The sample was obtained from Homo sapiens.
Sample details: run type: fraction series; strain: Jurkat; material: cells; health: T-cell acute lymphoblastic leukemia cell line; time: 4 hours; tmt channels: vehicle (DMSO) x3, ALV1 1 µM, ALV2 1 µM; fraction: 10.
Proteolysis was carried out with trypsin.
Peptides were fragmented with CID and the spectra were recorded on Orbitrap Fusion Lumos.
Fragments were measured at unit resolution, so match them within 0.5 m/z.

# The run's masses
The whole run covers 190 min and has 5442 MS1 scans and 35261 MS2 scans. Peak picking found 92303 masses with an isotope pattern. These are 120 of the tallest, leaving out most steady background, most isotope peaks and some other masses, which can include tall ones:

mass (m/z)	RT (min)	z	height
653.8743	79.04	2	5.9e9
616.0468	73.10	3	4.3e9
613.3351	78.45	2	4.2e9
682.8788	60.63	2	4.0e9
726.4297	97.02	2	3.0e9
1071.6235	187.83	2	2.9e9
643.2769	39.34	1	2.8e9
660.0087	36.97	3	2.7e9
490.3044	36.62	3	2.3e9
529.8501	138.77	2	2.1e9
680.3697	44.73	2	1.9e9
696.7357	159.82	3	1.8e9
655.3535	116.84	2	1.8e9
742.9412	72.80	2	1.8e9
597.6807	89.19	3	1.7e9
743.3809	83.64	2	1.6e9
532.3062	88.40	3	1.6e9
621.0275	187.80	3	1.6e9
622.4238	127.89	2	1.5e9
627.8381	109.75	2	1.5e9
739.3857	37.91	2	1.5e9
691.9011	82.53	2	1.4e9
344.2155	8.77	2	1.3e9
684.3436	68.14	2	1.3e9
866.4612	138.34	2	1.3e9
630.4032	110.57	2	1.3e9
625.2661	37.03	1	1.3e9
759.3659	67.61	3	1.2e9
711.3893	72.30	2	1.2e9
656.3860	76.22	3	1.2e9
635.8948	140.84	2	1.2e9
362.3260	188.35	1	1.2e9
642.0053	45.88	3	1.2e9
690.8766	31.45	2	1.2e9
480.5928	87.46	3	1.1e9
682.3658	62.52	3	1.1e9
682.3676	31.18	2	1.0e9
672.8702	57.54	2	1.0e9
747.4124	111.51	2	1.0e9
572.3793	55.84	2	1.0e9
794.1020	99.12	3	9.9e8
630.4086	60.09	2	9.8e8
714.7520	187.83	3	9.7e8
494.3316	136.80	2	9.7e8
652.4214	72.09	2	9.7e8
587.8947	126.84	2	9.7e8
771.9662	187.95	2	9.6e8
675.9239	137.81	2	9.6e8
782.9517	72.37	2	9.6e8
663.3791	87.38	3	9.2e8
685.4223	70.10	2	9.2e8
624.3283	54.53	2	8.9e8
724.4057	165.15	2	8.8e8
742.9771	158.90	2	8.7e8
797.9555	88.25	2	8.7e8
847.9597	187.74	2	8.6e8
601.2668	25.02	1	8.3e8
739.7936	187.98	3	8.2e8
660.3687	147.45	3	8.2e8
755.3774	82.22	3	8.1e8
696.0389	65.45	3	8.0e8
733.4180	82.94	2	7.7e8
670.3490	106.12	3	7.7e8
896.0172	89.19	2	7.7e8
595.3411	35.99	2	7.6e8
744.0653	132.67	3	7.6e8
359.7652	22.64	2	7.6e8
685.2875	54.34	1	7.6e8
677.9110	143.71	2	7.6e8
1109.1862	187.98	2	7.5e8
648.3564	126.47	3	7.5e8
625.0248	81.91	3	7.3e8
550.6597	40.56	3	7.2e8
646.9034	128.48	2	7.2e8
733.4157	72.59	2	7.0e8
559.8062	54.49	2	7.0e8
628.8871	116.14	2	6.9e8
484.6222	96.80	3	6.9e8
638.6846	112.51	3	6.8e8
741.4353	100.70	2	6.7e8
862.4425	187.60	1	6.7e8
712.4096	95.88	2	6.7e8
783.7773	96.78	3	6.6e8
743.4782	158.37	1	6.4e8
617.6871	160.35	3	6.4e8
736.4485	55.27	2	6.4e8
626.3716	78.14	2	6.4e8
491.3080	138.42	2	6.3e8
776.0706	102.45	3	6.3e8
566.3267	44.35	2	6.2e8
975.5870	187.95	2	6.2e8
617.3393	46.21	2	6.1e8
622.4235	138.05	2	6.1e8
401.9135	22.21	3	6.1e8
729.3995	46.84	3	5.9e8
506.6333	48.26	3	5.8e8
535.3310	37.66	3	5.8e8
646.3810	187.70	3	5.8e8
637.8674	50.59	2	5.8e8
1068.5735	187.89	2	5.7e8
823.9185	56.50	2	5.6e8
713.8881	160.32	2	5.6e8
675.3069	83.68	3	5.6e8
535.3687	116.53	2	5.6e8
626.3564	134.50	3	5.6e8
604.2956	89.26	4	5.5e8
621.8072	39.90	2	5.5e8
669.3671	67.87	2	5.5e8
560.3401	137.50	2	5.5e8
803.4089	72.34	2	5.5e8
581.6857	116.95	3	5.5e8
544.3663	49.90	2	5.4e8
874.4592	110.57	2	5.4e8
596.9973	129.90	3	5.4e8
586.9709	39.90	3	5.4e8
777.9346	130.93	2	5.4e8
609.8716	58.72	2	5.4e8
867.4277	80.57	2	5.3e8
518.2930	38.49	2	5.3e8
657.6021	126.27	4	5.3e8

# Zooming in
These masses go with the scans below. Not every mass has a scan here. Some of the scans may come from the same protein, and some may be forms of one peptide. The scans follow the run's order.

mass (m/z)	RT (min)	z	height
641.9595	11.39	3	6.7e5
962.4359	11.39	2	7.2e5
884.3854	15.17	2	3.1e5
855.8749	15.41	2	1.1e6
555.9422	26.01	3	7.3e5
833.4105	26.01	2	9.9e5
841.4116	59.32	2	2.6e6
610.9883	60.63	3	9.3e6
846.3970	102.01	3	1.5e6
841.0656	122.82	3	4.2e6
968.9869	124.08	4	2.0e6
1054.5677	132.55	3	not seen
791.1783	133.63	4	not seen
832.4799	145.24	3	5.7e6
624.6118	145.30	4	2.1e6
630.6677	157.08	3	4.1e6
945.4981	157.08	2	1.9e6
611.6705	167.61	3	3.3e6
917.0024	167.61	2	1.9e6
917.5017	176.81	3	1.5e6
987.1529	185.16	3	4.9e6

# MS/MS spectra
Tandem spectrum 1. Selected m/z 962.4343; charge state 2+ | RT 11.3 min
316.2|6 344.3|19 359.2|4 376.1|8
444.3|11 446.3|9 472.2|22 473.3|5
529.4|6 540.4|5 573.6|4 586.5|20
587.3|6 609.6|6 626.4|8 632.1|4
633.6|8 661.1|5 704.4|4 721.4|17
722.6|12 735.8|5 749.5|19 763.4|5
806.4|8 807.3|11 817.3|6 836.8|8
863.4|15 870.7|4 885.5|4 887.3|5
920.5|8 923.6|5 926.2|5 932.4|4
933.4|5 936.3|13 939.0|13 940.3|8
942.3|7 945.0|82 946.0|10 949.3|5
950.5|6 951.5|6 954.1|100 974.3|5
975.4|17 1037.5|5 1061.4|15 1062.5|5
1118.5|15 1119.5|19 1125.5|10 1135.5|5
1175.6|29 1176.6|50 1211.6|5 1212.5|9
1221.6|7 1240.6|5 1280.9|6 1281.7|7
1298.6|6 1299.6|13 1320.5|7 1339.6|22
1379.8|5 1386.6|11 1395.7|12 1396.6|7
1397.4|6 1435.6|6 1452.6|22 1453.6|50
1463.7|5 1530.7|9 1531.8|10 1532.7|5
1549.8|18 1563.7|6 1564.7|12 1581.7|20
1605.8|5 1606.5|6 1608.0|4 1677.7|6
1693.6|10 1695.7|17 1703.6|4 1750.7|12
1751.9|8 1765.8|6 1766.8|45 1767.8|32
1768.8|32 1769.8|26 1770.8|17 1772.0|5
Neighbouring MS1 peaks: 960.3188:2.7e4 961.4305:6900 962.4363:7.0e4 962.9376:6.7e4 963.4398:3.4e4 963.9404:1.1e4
Assignments:
| m/z | ion |
|---|---|
| 316.2 | a1 |
| 344.3 | b1 |
| 359.2 | y4-NH3 |
| 376.1 | y4 |
| 444.3 | a2 or y9^2 |
| 472.2 | b2 |
| 473.3 | b2 iso1 |
| 529.4 | b3 |
| 586.5 | b4 |
| 587.3 | b4 iso1 |
| 626.4 | y6 |
| 721.4 | a5 |
| 749.5 | b5 |
| 806.4 | b6 |
| 863.4 | b7 |
| 932.4 | b8-H2O |
| 933.4 | b8-NH3 |
| 950.5 | b8 |
| 1037.5 | b9 |
| 1061.4 | y11 |
| 1062.5 | y11 iso1 |
| 1118.5 | y12 |
| 1175.6 | y13 |
| 1211.6 | b11 |
| 1281.7 | b12-NH3 |
| 1298.6 | b12 |
| 1320.5 | y14-H2O |
| 1395.7 | y15 |
| 1396.6 | y15 iso1 |
| 1435.6 | y16-NH3 |
| 1452.6 | y16 |
| 1530.7 | b14-H2O |
| 1531.8 | b14-NH3 |
| 1532.7 | b14-NH3 iso1 |
| 1563.7 | y17-NH3 |
| 1605.8 | b15 |
Peptide call: [TMT6plex]-NQGGYGGSSSSSSYGSGR
Match confidence: 99%
From: Heterogeneous nuclear ribonucleoprotein A1 (HNRNPA1, P09651) (or a close relative)

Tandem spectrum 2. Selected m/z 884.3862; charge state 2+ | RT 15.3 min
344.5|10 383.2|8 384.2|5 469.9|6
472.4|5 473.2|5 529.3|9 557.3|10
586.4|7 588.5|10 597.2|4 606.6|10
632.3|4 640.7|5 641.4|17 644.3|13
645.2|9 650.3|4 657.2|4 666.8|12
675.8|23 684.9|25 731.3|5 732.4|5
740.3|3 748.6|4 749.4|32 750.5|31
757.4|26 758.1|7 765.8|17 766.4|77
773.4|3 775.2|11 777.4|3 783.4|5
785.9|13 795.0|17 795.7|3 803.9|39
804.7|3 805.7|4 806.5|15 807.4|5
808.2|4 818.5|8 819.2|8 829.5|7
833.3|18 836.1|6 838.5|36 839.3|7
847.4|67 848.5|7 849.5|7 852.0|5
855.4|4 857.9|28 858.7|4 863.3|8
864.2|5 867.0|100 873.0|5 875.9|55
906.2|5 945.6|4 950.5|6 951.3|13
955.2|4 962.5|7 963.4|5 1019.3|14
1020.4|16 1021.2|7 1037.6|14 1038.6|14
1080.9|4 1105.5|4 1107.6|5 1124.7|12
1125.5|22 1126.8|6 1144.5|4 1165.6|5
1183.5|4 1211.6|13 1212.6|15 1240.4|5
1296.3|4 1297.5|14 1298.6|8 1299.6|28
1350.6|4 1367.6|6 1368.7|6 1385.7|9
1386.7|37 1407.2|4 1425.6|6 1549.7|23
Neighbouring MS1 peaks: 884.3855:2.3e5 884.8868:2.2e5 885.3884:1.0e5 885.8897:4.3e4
Against scan 1, this peptide measures about 156.10 Da lighter. The peaks in common include that scan's b2, b3, b4, b5, b6, b8, b9 and b11. Moved by the same mass: that scan's y12 to 962.5 (y11 here), y13 to 1019.3 (y12 here).
Assignments:
| m/z | ion |
|---|---|
| 344.5 | b1 |
| 383.2 | y4 |
| 472.4 | b2 |
| 529.3 | b3 |
| 557.3 | y6 |
| 586.4 | b4 |
| 644.3 | y7 |
| 749.4 | b5 |
| 806.5 | b6 |
| 807.4 | b6 iso1 |
| 950.5 | b8 |
| 962.5 | y11 |
| 963.4 | y11 iso1 |
| 1019.3 | y12 |
| 1020.4 | b9-NH3 |
| 1037.6 | b9 |
| 1107.6 | b10-NH3 |
| 1124.7 | b10 |
| 1211.6 | b11 |
| 1367.6 | b13-H2O |
| 1368.7 | b13-NH3 |
| 1385.7 | b13 |
Peptide call: [TMT6plex]-NQGGYGGSSSSSSYGSG
Match confidence: 99%
From: Heterogeneous nuclear ribonucleoprotein A1 (HNRNPA1, P09651) (or a close relative)

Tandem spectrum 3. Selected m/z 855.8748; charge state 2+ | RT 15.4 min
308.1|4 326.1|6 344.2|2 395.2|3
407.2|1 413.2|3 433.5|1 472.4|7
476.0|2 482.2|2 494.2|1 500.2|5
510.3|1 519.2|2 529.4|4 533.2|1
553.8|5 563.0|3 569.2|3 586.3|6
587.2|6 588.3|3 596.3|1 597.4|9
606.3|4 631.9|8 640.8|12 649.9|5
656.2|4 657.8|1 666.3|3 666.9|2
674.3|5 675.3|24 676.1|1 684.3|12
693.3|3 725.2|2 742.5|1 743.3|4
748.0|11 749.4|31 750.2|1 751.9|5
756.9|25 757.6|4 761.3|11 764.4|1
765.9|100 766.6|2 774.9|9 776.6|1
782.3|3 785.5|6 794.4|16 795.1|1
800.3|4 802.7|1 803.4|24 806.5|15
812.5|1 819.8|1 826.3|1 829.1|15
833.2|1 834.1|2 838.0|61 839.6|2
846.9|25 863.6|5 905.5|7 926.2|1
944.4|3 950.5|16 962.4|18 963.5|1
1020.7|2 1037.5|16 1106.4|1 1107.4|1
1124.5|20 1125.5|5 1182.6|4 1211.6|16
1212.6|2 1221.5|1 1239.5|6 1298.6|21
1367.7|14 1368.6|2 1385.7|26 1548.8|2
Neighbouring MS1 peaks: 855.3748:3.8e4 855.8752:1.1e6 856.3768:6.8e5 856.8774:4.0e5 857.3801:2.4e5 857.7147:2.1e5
Relative to scan 2, the neutral mass is about 57.02 Da lighter. Recurring here: scan 2's b4, b5, b6, b8, b9, b10, b11 and b13. Moved by the same mass: that scan's y4 to 326.1 (y3 here), y6 to 500.2 (y5 here), y7 to 587.2 (y6 here), y12 to 962.4 (y11 here).
Assignments:
| m/z | ion |
|---|---|
| 308.1 | y3-H2O |
| 326.1 | y3 |
| 344.2 | b1 |
| 395.2 | y4-H2O |
| 413.2 | y4 |
| 472.4 | b2 |
| 500.2 | y5 |
| 529.4 | b3 |
| 586.3 | b4 |
| 587.2 | y6 |
| 656.2 | y7-H2O |
| 674.3 | y7 |
| 743.3 | y8-H2O |
| 749.4 | b5 |
| 761.3 | y8 |
| 806.5 | b6 |
| 846.9 | prec-H2O^2 |
| 863.6 | b7 |
| 944.4 | y11-H2O |
| 950.5 | b8 |
| 962.4 | y11 |
| 963.5 | y11 iso1 |
| 1020.7 | b9-NH3 |
| 1037.5 | b9 |
| 1124.5 | b10 |
| 1182.6 | y13 |
| 1211.6 | b11 |
| 1212.6 | b11 iso1 |
| 1239.5 | y14 |
| 1298.6 | b12 |
| 1367.7 | y15 or b13-H2O |
| 1385.7 | b13 |
| 1548.8 | b14 |
Peptide call: [TMT6plex]-NQGGYGGSSSSSSYGS
Match confidence: 99%
From: Heterogeneous nuclear ribonucleoprotein A1 (HNRNPA1, P09651) (or a close relative)

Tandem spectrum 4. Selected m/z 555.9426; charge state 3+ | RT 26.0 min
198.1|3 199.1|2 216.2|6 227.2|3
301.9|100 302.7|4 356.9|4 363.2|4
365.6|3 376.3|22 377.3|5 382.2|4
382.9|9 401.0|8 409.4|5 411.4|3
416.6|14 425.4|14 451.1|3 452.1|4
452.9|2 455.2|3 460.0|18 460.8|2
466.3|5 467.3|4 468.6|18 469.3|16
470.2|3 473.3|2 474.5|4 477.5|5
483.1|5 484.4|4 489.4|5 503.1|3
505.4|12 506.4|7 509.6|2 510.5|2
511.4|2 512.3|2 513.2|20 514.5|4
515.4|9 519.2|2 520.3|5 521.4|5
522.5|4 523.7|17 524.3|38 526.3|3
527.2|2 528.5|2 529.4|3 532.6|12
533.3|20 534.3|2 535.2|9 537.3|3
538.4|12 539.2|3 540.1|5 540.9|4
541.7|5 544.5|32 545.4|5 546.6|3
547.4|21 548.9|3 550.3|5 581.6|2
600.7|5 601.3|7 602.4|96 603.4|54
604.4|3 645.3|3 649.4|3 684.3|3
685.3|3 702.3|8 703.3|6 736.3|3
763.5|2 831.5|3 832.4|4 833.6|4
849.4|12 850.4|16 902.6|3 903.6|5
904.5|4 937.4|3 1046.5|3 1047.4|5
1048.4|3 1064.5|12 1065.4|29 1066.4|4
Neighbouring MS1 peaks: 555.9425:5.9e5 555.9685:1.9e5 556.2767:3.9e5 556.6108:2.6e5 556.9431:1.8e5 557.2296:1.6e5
Assignments:
| m/z | ion |
|---|---|
| 376.3 | y1 |
| 377.3 | y1 iso1 |
| 425.4 | b8^2 |
| 455.2 | b4-H2O |
| 460.0 | b9-H2O^2 |
| 468.6 | b9^2 |
| 473.3 | b4 |
| 505.4 | y2 |
| 526.3 | b5-H2O |
| 601.3 | b6 |
| 602.4 | y3 |
| 702.3 | b7 |
| 849.4 | b8 |
| 1046.5 | b10-H2O |
| 1064.5 | b10 |
Peptide call: TPC[Carbamidomethyl]NAGTFSQPEK[TMT6plex]
Match confidence: 99%
From: Mitotic checkpoint protein BUB3 (BUB3, O43684)

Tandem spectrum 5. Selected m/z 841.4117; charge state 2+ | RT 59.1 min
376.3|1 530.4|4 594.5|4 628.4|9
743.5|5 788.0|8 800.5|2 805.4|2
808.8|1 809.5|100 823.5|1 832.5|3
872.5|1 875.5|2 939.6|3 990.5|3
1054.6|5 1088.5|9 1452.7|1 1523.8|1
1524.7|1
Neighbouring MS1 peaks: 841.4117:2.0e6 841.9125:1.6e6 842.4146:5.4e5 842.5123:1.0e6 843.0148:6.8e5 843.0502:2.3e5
Assignments:
| m/z | ion |
|---|---|
| 376.3 | y1 |
| 594.5 | y3 |
| 628.4 | b3 |
| 743.5 | b4 |
| 832.5 | prec-H2O^2 |
| 872.5 | b5 |
| 939.6 | y6 |
| 1054.6 | y7 |
| 1088.5 | b7 |
Peptide call: [TMT6plex]-PWDDETDM[Oxidation]AK[TMT6plex]
Match confidence: 99%
From: Elongation factor 1-beta (EEF1B2, P24534)

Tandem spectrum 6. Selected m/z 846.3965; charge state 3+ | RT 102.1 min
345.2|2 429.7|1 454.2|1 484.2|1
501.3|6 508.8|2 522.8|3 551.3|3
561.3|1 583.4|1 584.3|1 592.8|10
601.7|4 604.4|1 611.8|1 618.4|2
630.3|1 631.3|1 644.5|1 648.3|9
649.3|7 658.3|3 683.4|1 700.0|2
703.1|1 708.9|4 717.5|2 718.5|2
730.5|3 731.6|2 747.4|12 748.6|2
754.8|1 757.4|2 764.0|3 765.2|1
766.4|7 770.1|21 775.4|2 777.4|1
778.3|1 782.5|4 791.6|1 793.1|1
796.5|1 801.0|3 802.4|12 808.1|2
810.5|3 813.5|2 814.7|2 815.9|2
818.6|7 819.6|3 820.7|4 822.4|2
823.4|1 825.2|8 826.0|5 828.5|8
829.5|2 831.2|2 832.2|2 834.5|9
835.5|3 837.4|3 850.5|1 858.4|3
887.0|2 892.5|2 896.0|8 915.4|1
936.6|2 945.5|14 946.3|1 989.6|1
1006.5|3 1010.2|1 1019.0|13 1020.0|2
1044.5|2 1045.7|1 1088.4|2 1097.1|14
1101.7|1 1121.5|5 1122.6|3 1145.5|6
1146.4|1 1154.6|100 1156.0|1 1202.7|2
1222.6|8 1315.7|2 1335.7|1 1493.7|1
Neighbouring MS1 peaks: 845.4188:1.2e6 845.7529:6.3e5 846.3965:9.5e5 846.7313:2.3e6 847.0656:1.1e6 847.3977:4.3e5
Assignments:
| m/z | ion |
|---|---|
| 501.3 | y4 |
| 522.8 | b6^2 |
| 551.3 | b7^2 |
| 592.8 | b8-H2O^2 |
| 601.7 | b8^2 |
| 648.3 | y5 |
| 658.3 | b9^2 |
| 700.0 | b10-H2O^2 |
| 708.9 | b10^2 |
| 730.5 | b4 |
| 747.4 | y6 |
| 748.6 | y6 iso1 |
| 757.4 | b11-H2O^2 |
| 766.4 | b11^2 |
| 770.1 | b17^3 |
| 802.4 | b18^3 |
| 828.5 | y7-H2O |
| 837.4 | b12-H2O^2 |
| 858.4 | b5 |
| 936.6 | b14-H2O^2 |
| 945.5 | b14^2 |
| 1006.5 | y8 |
| 1019.0 | b15^2 |
| 1097.1 | b16^2 |
| 1121.5 | y9 |
| 1122.6 | y9 iso1 |
| 1145.5 | b17-H2O^2 |
| 1154.6 | b17^2 |
| 1222.6 | y10 |
Peptide call: [TMT6plex]-SHFEQWGTLTDC[Carbamidomethyl]VVM[Oxidation]RDPN
Match confidence: 99%
From: Heterogeneous nuclear ribonucleoprotein A1 (HNRNPA1, P09651) (or a close relative)

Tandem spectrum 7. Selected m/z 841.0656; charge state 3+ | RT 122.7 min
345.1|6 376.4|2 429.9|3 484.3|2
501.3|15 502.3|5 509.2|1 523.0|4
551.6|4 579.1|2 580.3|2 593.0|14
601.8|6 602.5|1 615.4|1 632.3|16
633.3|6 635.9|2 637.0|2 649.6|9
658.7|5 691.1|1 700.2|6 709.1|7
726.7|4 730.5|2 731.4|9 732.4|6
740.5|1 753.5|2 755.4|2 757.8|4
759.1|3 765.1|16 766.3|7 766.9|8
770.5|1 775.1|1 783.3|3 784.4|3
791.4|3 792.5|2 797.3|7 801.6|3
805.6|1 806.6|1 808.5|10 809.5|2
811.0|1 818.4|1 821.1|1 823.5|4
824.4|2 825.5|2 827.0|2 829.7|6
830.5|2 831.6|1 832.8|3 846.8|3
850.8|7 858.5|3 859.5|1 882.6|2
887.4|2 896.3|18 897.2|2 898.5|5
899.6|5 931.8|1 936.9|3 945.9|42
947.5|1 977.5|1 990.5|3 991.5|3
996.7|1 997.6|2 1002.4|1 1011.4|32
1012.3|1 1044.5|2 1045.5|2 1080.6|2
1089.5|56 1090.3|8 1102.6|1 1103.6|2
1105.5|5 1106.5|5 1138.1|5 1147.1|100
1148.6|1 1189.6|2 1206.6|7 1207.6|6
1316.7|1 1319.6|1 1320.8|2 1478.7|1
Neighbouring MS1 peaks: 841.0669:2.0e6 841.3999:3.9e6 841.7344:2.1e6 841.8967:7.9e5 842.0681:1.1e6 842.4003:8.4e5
Relative to scan 6, the neutral mass is about 15.99 Da lighter. Shared peaks include scan 6's b5, b8^2, b14^2 and y4. Shifted by that mass, divided by the ion's charge: that scan's b15^2 to 1011.4, b16^2 to 1089.5, b17^3 to 765.1, y5 to 632.3, y6 to 731.4.
Assignments:
| m/z | ion |
|---|---|
| 345.1 | y3 |
| 429.9 | b5^2 |
| 484.3 | y4-NH3 |
| 501.3 | y4 |
| 502.3 | y4 iso1 |
| 593.0 | b8-H2O^2 |
| 601.8 | b8^2 |
| 632.3 | y5 |
| 633.3 | y5 iso1 |
| 649.6 | b9-H2O^2 |
| 731.4 | y6 |
| 765.1 | b17^3 |
| 858.5 | b5 |
| 859.5 | b5 iso1 |
| 896.3 | b13^2 or y15^2 |
| 945.9 | b14^2 |
| 990.5 | y8 |
| 1011.4 | b15^2 |
| 1089.5 | b16^2 |
| 1105.5 | y9 |
| 1206.6 | y10 |
Peptide call: [TMT6plex]-SHFEQWGTLTDC[Carbamidomethyl]VVMRDPN
Match confidence: 99%
From: Heterogeneous nuclear ribonucleoprotein A1 (HNRNPA1, P09651) (or a close relative)

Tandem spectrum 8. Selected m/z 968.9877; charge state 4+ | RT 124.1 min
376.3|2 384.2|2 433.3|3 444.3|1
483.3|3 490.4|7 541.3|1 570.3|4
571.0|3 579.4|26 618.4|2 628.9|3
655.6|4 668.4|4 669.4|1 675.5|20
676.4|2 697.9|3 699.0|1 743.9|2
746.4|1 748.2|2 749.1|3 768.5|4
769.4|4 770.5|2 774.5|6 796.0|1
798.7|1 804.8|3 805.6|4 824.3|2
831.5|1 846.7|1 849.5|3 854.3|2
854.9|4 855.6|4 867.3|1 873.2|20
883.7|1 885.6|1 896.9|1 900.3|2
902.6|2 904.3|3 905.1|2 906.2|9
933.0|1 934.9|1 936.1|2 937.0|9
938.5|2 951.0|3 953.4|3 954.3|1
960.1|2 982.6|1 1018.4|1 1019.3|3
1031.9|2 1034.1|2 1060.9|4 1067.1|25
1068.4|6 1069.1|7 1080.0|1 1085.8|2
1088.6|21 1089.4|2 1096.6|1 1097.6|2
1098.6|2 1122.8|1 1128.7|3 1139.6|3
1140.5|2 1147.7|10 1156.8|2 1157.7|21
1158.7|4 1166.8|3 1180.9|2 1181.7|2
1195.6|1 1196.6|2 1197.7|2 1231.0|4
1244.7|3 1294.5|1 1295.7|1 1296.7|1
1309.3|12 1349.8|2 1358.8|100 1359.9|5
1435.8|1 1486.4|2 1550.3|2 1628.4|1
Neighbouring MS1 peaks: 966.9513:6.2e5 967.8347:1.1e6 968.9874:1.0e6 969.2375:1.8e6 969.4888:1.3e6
Assignments:
| m/z | ion |
|---|---|
| 433.3 | y2 |
| 490.4 | y3 |
| 579.4 | y10^2 |
| 618.4 | y4 |
| 628.9 | y11^2 |
| 675.5 | y5 |
| 676.4 | y5 iso1 |
| 774.5 | y6 |
| 849.5 | y15^2 |
| 902.6 | y7 |
| 906.2 | y16^2 |
| 1088.6 | b17^2 |
| 1157.7 | y10 |
| 1158.7 | y10 iso1 |
| 1180.9 | b19^2 |
| 1244.7 | b20^2 |
| 1309.3 | b21^2 |
| 1349.8 | b22-H2O^2 |
| 1358.8 | b22^2 |
| 1486.4 | b25^2 |
Peptide call: [TMT6plex]-DTVQESYENVDSLESHIPSQEVPGTQVGQGGK[TMT6plex]
Match confidence: 99%
From: Zinc finger protein 263 (ZNF263, O14978)

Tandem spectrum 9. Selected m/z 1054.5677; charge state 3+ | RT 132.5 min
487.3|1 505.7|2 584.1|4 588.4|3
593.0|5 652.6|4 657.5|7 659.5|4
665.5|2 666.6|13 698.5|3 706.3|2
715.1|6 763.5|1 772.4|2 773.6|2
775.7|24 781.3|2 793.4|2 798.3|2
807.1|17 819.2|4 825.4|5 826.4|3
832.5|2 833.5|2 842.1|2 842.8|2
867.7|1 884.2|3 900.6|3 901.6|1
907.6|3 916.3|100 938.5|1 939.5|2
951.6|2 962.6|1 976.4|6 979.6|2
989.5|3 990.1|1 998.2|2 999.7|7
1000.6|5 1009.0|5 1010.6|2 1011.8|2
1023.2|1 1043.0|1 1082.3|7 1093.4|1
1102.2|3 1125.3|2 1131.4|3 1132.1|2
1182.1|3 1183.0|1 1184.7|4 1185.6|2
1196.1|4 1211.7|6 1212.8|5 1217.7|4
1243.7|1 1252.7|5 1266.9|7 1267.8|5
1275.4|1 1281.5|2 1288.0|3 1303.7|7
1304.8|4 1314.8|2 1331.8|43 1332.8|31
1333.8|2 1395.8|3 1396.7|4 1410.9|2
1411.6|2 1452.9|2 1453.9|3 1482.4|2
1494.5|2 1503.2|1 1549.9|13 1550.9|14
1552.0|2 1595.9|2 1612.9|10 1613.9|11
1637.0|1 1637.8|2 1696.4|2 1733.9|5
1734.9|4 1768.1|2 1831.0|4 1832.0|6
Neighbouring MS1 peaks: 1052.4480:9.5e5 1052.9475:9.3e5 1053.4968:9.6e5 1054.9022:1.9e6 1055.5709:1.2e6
Assignments:
| m/z | ion |
|---|---|
| 588.4 | y5 |
| 593.0 | b9^2 |
| 659.5 | y6 |
| 666.6 | b10^2 |
| 698.5 | y13^2 |
| 715.1 | b11^2 |
| 775.7 | y15^2 |
| 807.1 | b13^2 |
| 819.2 | y16^2 |
| 884.2 | b15^2 |
| 900.6 | y8 |
| 901.6 | y8 iso1 |
| 916.3 | y18^2 |
| 989.5 | y19^2 |
| 999.7 | y9 |
| 1000.6 | y9 iso1 |
| 1082.3 | b19^2 |
| 1184.7 | b9 |
| 1185.6 | b9 iso1 |
| 1211.7 | y11 |
| 1212.8 | y11 iso1 |
| 1288.0 | b23^2 |
| 1303.7 | a10 |
| 1331.8 | b10 |
| 1332.8 | b10 iso1 |
| 1395.8 | y13 |
| 1452.9 | y14 |
| 1494.5 | b27^2 |
| 1549.9 | y15 |
| 1550.9 | y15 iso1 |
| 1612.9 | b13 |
| 1613.9 | b13 iso1 |
| 1733.9 | y17 |
| 1734.9 | y17 iso1 |
| 1831.0 | y18 |
Peptide call: [TMT6plex]-LRPQSAQSSFPPSPGPSPDVQLATLAQR
Match confidence: 99%
From: Lipid droplet-regulating VLDL assembly factor AUP1 (AUP1, Q9Y679)

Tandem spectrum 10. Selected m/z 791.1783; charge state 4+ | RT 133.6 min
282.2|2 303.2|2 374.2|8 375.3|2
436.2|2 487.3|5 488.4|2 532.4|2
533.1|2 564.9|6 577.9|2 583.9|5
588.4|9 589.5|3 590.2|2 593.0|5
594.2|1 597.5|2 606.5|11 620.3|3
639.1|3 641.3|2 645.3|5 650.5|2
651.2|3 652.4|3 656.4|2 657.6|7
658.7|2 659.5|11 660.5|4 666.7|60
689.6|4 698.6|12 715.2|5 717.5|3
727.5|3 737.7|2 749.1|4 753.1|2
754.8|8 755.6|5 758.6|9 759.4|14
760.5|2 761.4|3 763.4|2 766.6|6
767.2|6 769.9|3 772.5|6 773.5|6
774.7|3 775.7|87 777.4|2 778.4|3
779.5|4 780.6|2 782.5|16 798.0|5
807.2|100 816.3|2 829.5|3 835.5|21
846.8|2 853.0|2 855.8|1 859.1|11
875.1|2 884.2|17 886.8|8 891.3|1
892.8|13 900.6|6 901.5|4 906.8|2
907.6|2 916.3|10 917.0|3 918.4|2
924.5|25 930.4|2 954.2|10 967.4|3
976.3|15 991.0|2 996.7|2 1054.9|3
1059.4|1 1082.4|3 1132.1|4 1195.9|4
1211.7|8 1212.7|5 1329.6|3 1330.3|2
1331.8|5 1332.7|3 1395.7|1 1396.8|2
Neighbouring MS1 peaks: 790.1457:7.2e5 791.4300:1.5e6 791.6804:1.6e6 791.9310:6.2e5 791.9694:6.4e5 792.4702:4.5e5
The same neutral mass as scan 9, in a different charge state. The peaks in common include that scan's b15^2, y5, y6, y8, y11, y13^2, y15^2 and y18^2.
Assignments:
| m/z | ion |
|---|---|
| 303.2 | y2 |
| 374.2 | y3 |
| 375.3 | y3 iso1 |
| 487.3 | y4 |
| 488.4 | y4 iso1 |
| 588.4 | y5 |
| 589.5 | y5 iso1 |
| 606.5 | y11^2 |
| 659.5 | y6 |
| 660.5 | y6 iso1 |
| 666.7 | b10^2 |
| 698.6 | y13^2 |
| 772.5 | y7 |
| 775.7 | y15^2 |
| 807.2 | b13^2 |
| 884.2 | b15^2 |
| 900.6 | y8 |
| 901.5 | y8 iso1 |
| 916.3 | y18^2 |
| 976.3 | b17^2 |
| 1211.7 | y11 |
| 1212.7 | y11 iso1 |
| 1331.8 | b10 |
| 1332.7 | b10 iso1 |
Peptide call: [TMT6plex]-LRPQSAQSSFPPSPGPSPDVQLATLAQR
Match confidence: 99%
From: Lipid droplet-regulating VLDL assembly factor AUP1 (AUP1, Q9Y679)

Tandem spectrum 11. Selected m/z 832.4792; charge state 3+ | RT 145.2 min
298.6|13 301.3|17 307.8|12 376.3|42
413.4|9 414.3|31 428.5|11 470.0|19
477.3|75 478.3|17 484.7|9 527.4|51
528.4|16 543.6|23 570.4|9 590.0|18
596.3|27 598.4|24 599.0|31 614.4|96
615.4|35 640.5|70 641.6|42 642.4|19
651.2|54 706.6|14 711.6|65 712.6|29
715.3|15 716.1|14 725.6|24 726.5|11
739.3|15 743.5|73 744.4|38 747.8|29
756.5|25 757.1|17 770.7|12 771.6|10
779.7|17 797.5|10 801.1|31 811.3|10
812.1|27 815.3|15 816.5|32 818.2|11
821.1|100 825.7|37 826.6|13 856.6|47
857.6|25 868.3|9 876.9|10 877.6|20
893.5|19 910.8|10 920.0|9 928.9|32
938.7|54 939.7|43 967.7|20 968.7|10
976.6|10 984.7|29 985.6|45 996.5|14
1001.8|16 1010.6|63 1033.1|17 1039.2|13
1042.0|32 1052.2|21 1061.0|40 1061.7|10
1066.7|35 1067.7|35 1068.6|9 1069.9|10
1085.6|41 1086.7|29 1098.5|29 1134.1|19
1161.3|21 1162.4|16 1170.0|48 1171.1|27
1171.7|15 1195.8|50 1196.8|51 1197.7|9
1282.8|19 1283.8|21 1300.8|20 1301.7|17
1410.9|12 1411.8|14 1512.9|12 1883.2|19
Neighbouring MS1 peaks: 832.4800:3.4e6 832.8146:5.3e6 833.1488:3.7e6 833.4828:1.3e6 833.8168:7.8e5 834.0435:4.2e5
Assignments:
| m/z | ion |
|---|---|
| 301.3 | b1 |
| 307.8 | y3^2 |
| 376.3 | y1 |
| 414.3 | b2 |
| 477.3 | y2 |
| 478.3 | y2 iso1 |
| 527.4 | b3 |
| 528.4 | b3 iso1 |
| 598.4 | b9^2 |
| 614.4 | y3 |
| 615.4 | y3 iso1 |
| 640.5 | b4 |
| 651.2 | y9^2 |
| 711.6 | b5 |
| 712.6 | b5 iso1 |
| 715.3 | y10^2 |
| 743.5 | y4 |
| 744.4 | y4 iso1 |
| 756.5 | b12^2 |
| 779.7 | y11^2 |
| 797.5 | a6 |
| 825.7 | b6 |
| 826.6 | b6 iso1 |
| 856.6 | y5 |
| 857.6 | y5 iso1 |
| 868.3 | b14-H2O^2 |
| 876.9 | b14^2 |
| 928.9 | y14^2 |
| 938.7 | b7 |
| 984.7 | y6 |
| 1042.0 | y16^2 |
| 1061.0 | b17^2 |
| 1066.7 | b8 |
| 1085.6 | y7 |
| 1086.7 | y7 iso1 |
| 1098.5 | y17^2 |
| 1195.8 | b9 |
| 1282.8 | b10 |
| 1300.8 | y9 |
| 1301.7 | y9 iso1 |
| 1410.9 | b11 |
| 1411.8 | y10-H2O |
Peptide call: [TMT6plex]-AILLANLQESQTQLEHTK[TMT6plex]
Match confidence: 99%
From: Protein bicaudal D homolog 1 (BICD1, Q96G01)

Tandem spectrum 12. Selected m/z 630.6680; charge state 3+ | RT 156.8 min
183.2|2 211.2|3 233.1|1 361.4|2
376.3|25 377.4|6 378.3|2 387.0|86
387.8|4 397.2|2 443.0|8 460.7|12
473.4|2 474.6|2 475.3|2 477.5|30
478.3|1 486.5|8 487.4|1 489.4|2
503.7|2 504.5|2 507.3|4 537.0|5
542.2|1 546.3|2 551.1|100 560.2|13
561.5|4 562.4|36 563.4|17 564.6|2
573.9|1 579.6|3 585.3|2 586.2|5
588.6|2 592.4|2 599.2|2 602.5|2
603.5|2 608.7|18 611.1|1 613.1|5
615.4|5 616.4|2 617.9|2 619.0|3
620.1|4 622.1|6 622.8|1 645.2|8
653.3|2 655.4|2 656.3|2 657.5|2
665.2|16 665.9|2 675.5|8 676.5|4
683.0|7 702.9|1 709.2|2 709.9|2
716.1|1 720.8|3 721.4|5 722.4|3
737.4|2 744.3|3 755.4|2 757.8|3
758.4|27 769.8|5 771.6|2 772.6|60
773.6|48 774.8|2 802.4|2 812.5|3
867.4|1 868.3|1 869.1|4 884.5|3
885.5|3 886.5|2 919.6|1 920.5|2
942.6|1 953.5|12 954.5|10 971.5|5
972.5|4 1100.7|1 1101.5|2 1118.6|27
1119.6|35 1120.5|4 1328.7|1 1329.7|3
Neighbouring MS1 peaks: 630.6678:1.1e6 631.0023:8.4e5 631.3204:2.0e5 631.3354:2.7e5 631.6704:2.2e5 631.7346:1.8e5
Assignments:
| m/z | ion |
|---|---|
| 376.3 | y1 |
| 377.4 | y1 iso1 |
| 387.0 | y4^2 |
| 460.7 | y5^2 |
| 477.5 | b7-H2O^2 |
| 486.5 | b7^2 |
| 551.1 | b8-H2O^2 |
| 560.2 | b8^2 |
| 562.4 | y2 |
| 563.4 | y2 iso1 |
| 608.7 | b9^2 |
| 665.2 | b10^2 |
| 675.5 | y3 |
| 721.4 | b5 |
| 722.4 | b5 iso1 |
| 772.6 | y4 |
| 884.5 | b6 |
| 953.5 | b7-H2O |
| 971.5 | b7 |
| 972.5 | b7 iso1 |
| 1118.6 | b8 |
| 1328.7 | b10 |
Peptide call: [TMT6plex]-GM[Oxidation]SAEYSFPIWK[TMT6plex]
Match confidence: 99%
From: Sorting and assembly machinery component 50 homolog (SAMM50, Q9Y512)

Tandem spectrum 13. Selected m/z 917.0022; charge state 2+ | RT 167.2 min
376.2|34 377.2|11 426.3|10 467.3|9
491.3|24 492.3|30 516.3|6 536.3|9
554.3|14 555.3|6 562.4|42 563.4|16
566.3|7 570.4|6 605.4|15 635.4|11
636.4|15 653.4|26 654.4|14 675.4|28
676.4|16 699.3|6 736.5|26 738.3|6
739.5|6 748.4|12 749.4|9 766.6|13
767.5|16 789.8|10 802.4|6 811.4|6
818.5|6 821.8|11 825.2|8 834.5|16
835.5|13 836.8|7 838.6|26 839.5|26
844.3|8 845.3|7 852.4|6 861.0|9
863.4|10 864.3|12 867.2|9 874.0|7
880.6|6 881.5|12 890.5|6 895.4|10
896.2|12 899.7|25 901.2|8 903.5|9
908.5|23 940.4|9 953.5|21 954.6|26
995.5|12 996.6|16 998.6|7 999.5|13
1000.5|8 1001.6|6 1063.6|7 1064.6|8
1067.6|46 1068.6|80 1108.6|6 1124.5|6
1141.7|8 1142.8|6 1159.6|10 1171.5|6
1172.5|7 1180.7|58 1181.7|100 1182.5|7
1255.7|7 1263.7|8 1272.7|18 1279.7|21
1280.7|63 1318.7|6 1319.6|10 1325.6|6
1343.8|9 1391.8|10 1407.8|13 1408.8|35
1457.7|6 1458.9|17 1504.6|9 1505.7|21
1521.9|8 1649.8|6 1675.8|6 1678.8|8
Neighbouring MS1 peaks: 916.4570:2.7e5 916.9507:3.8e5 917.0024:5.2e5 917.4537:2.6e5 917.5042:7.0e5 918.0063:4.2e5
Assignments:
| m/z | ion |
|---|---|
| 376.2 | y1 |
| 377.2 | y1 iso1 |
| 426.3 | b5 |
| 491.3 | y2 |
| 536.3 | b6-H2O |
| 554.3 | b6 |
| 555.3 | b6 iso1 |
| 562.4 | y3 |
| 563.4 | y3 iso1 |
| 635.4 | b7-H2O |
| 636.4 | b7-NH3 |
| 653.4 | b7 |
| 654.4 | b7 iso1 |
| 675.4 | y4 |
| 676.4 | y4 iso1 |
| 748.4 | b8-H2O |
| 766.6 | b8 |
| 825.2 | y13^2 |
| 838.6 | y5 |
| 852.4 | a9 |
| 863.4 | b9-NH3 |
| 880.6 | b9 |
| 953.5 | y6 |
| 995.5 | b10 |
| 1067.6 | y7 |
| 1180.7 | y8 |
| 1279.7 | y9 |
| 1325.6 | b13-NH3 |
| 1407.8 | y10 |
| 1457.7 | b14 |
Peptide call: SPAGLQVLNDYLADK[TMT6plex]
Match confidence: 99%
From: Elongation factor 1-beta (EEF1B2, P24534)

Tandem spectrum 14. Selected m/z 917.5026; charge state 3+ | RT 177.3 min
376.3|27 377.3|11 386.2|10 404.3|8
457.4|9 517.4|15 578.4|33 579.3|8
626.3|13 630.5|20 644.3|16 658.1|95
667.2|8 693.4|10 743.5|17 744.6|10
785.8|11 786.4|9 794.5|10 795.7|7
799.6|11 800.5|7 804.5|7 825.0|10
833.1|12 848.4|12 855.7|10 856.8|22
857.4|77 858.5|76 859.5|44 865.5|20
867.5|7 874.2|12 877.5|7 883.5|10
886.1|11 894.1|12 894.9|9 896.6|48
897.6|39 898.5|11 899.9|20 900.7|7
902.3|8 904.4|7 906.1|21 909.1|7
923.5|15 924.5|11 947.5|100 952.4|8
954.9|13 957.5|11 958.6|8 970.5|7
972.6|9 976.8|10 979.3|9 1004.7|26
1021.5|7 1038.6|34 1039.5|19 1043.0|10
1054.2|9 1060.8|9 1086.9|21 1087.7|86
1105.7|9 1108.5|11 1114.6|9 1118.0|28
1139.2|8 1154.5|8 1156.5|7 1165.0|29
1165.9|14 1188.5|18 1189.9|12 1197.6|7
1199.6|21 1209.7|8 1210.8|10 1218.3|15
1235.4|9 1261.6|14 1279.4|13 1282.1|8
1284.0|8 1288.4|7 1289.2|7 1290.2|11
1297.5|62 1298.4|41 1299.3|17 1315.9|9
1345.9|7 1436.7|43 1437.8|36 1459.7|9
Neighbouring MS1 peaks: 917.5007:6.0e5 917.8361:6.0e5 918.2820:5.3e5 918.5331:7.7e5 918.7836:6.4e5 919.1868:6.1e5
Assignments:
| m/z | ion |
|---|---|
| 376.3 | y1 |
| 404.3 | b2 |
| 517.4 | b3 |
| 578.4 | y3 |
| 579.3 | y3 iso1 |
| 630.5 | b4 |
| 658.1 | b8^2 |
| 693.4 | y4 |
| 743.5 | b5 |
| 744.6 | b5 iso1 |
| 794.5 | y5 |
| 799.6 | b10^2 |
| 857.4 | b11^2 |
| 923.5 | y6 |
| 924.5 | y6 iso1 |
| 947.5 | y12^2 |
| 979.3 | b13^2 |
| 1004.7 | y13^2 |
| 1021.5 | y7-NH3 |
| 1038.6 | y7 |
| 1039.5 | y7 iso1 |
| 1188.5 | b17^2 |
| 1436.7 | y10 |
| 1437.8 | y10 iso1 |
Peptide call: [TMT6plex]-SSILLDVK[TMT6plex]PWDDETDMAK[TMT6plex]
Match confidence: 99%
From: Elongation factor 1-beta (EEF1B2, P24534)

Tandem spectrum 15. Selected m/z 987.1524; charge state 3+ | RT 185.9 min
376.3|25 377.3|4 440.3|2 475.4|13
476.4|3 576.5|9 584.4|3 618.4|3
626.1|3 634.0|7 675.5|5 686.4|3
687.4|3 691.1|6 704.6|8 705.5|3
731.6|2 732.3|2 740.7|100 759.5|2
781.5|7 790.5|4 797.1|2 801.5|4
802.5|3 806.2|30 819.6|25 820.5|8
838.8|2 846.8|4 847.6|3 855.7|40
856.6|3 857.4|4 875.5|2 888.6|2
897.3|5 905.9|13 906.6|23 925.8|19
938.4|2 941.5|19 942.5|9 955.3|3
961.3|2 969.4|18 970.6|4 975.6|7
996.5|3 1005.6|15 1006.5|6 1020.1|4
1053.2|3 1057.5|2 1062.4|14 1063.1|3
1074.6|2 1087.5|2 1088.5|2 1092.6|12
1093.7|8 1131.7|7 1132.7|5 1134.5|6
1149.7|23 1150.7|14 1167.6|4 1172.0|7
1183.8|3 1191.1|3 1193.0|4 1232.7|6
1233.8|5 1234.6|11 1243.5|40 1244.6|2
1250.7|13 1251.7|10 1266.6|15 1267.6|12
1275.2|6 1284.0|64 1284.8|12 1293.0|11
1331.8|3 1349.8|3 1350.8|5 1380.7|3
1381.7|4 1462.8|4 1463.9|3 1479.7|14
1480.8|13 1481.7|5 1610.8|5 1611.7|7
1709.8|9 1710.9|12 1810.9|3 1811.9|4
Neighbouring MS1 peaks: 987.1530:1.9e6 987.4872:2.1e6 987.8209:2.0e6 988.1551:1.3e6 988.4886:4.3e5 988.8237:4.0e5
Assignments:
| m/z | ion |
|---|---|
| 376.3 | y1 |
| 377.3 | y1 iso1 |
| 475.4 | y2 |
| 476.4 | y2 iso1 |
| 576.5 | y3 |
| 618.4 | b3 |
| 675.5 | y10^2 |
| 704.6 | y4 |
| 705.5 | y4 iso1 |
| 740.7 | b10^2 or y11^2 |
| 790.5 | y12^2 |
| 801.5 | y5-H2O |
| 806.2 | b11^2 |
| 819.6 | y5 |
| 820.5 | y5 iso1 |
| 855.7 | b12^2 |
| 905.9 | b13^2 |
| 941.5 | b5 |
| 942.5 | b5 iso1 |
| 1005.6 | y6 |
| 1006.5 | y6 iso1 |
| 1074.6 | y7-H2O |
| 1092.6 | y7 |
| 1093.7 | y7 iso1 |
| 1131.7 | y8-H2O |
| 1149.7 | y8 |
| 1150.7 | y8 iso1 |
| 1167.6 | b7 |
| 1232.7 | y9-H2O |
| 1233.8 | y9-H2O iso1 |
| 1243.5 | b19^2 |
| 1250.7 | y9 |
| 1251.7 | y9 iso1 |
| 1266.6 | b8 |
| 1267.6 | b8 iso1 |
| 1284.0 | b20-H2O^2 |
| 1293.0 | b20^2 |
| 1349.8 | y10 |
| 1380.7 | b9 |
| 1479.7 | b10 |
| 1610.8 | b11 |
| 1709.8 | b12 |
| 1710.9 | b12 iso1 |
| 1810.9 | b13 |
Peptide call: [TMT6plex]-C[Carbamidomethyl]VEYC[Carbamidomethyl]PEVNVMVTGSWDQTVK[TMT6plex]
Match confidence: 99%
From: Mitotic checkpoint protein BUB3 (BUB3, O43684)

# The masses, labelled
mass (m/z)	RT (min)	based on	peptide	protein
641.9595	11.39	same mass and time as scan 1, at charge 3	[TMT6plex]-NQGGYGGSSSSSSYGSGR	HNRNPA1 (or a close relative)
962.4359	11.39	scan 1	[TMT6plex]-NQGGYGGSSSSSSYGSGR	HNRNPA1 (or a close relative)
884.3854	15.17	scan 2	[TMT6plex]-NQGGYGGSSSSSSYGSG	HNRNPA1 (or a close relative)
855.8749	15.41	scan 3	[TMT6plex]-NQGGYGGSSSSSSYGS	HNRNPA1 (or a close relative)
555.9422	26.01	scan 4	TPC[Carbamidomethyl]NAGTFSQPEK[TMT6plex]	BUB3
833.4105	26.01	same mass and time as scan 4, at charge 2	TPC[Carbamidomethyl]NAGTFSQPEK[TMT6plex]	BUB3
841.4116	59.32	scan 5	[TMT6plex]-PWDDETDM[Oxidation]AK[TMT6plex]	EEF1B2
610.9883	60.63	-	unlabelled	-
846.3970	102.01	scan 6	[TMT6plex]-SHFEQWGTLTDC[Carbamidomethyl]VVM[Oxidation]RDPN	HNRNPA1 (or a close relative)
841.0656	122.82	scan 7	[TMT6plex]-SHFEQWGTLTDC[Carbamidomethyl]VVMRDPN	HNRNPA1 (or a close relative)
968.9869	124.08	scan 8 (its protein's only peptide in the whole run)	[TMT6plex]-DTVQESYENVDSLESHIPSQEVPGTQVGQGGK[TMT6plex]	ZNF263 (rests on one peptide)
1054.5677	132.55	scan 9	[TMT6plex]-LRPQSAQSSFPPSPGPSPDVQLATLAQR	AUP1
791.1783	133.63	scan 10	[TMT6plex]-LRPQSAQSSFPPSPGPSPDVQLATLAQR	AUP1
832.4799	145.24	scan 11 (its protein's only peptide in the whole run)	[TMT6plex]-AILLANLQESQTQLEHTK[TMT6plex]	BICD1 (rests on one peptide)
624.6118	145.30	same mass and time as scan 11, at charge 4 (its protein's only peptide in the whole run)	[TMT6plex]-AILLANLQESQTQLEHTK[TMT6plex]	BICD1 (rests on one peptide)
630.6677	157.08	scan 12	[TMT6plex]-GM[Oxidation]SAEYSFPIWK[TMT6plex]	SAMM50
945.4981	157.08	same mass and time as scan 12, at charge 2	[TMT6plex]-GM[Oxidation]SAEYSFPIWK[TMT6plex]	SAMM50
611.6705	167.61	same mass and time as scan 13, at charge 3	SPAGLQVLNDYLADK[TMT6plex]	EEF1B2
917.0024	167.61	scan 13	SPAGLQVLNDYLADK[TMT6plex]	EEF1B2
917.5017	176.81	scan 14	[TMT6plex]-SSILLDVK[TMT6plex]PWDDETDMAK[TMT6plex]	EEF1B2
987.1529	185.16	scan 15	[TMT6plex]-C[Carbamidomethyl]VEYC[Carbamidomethyl]PEVNVMVTGSWDQTVK[TMT6plex]	BUB3

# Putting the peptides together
- Scans 1, 2, 3, 6 and 7: 4 peptides of Heterogeneous nuclear ribonucleoprotein A1 (HNRNPA1, P09651). These scans cover residues 32-50 and 353-370 of its 372 residues. Each could also come from a close relative.
- Scans 4 and 15: 2 peptides of Mitotic checkpoint protein BUB3 (BUB3, O43684). These scans cover residues 101-121 and 127-139 of its 328 residues.
- Scans 5, 13 and 14: 3 peptides of Elongation factor 1-beta (EEF1B2, P24534). These scans cover residues 8-22 and 140-157 of its 225 residues.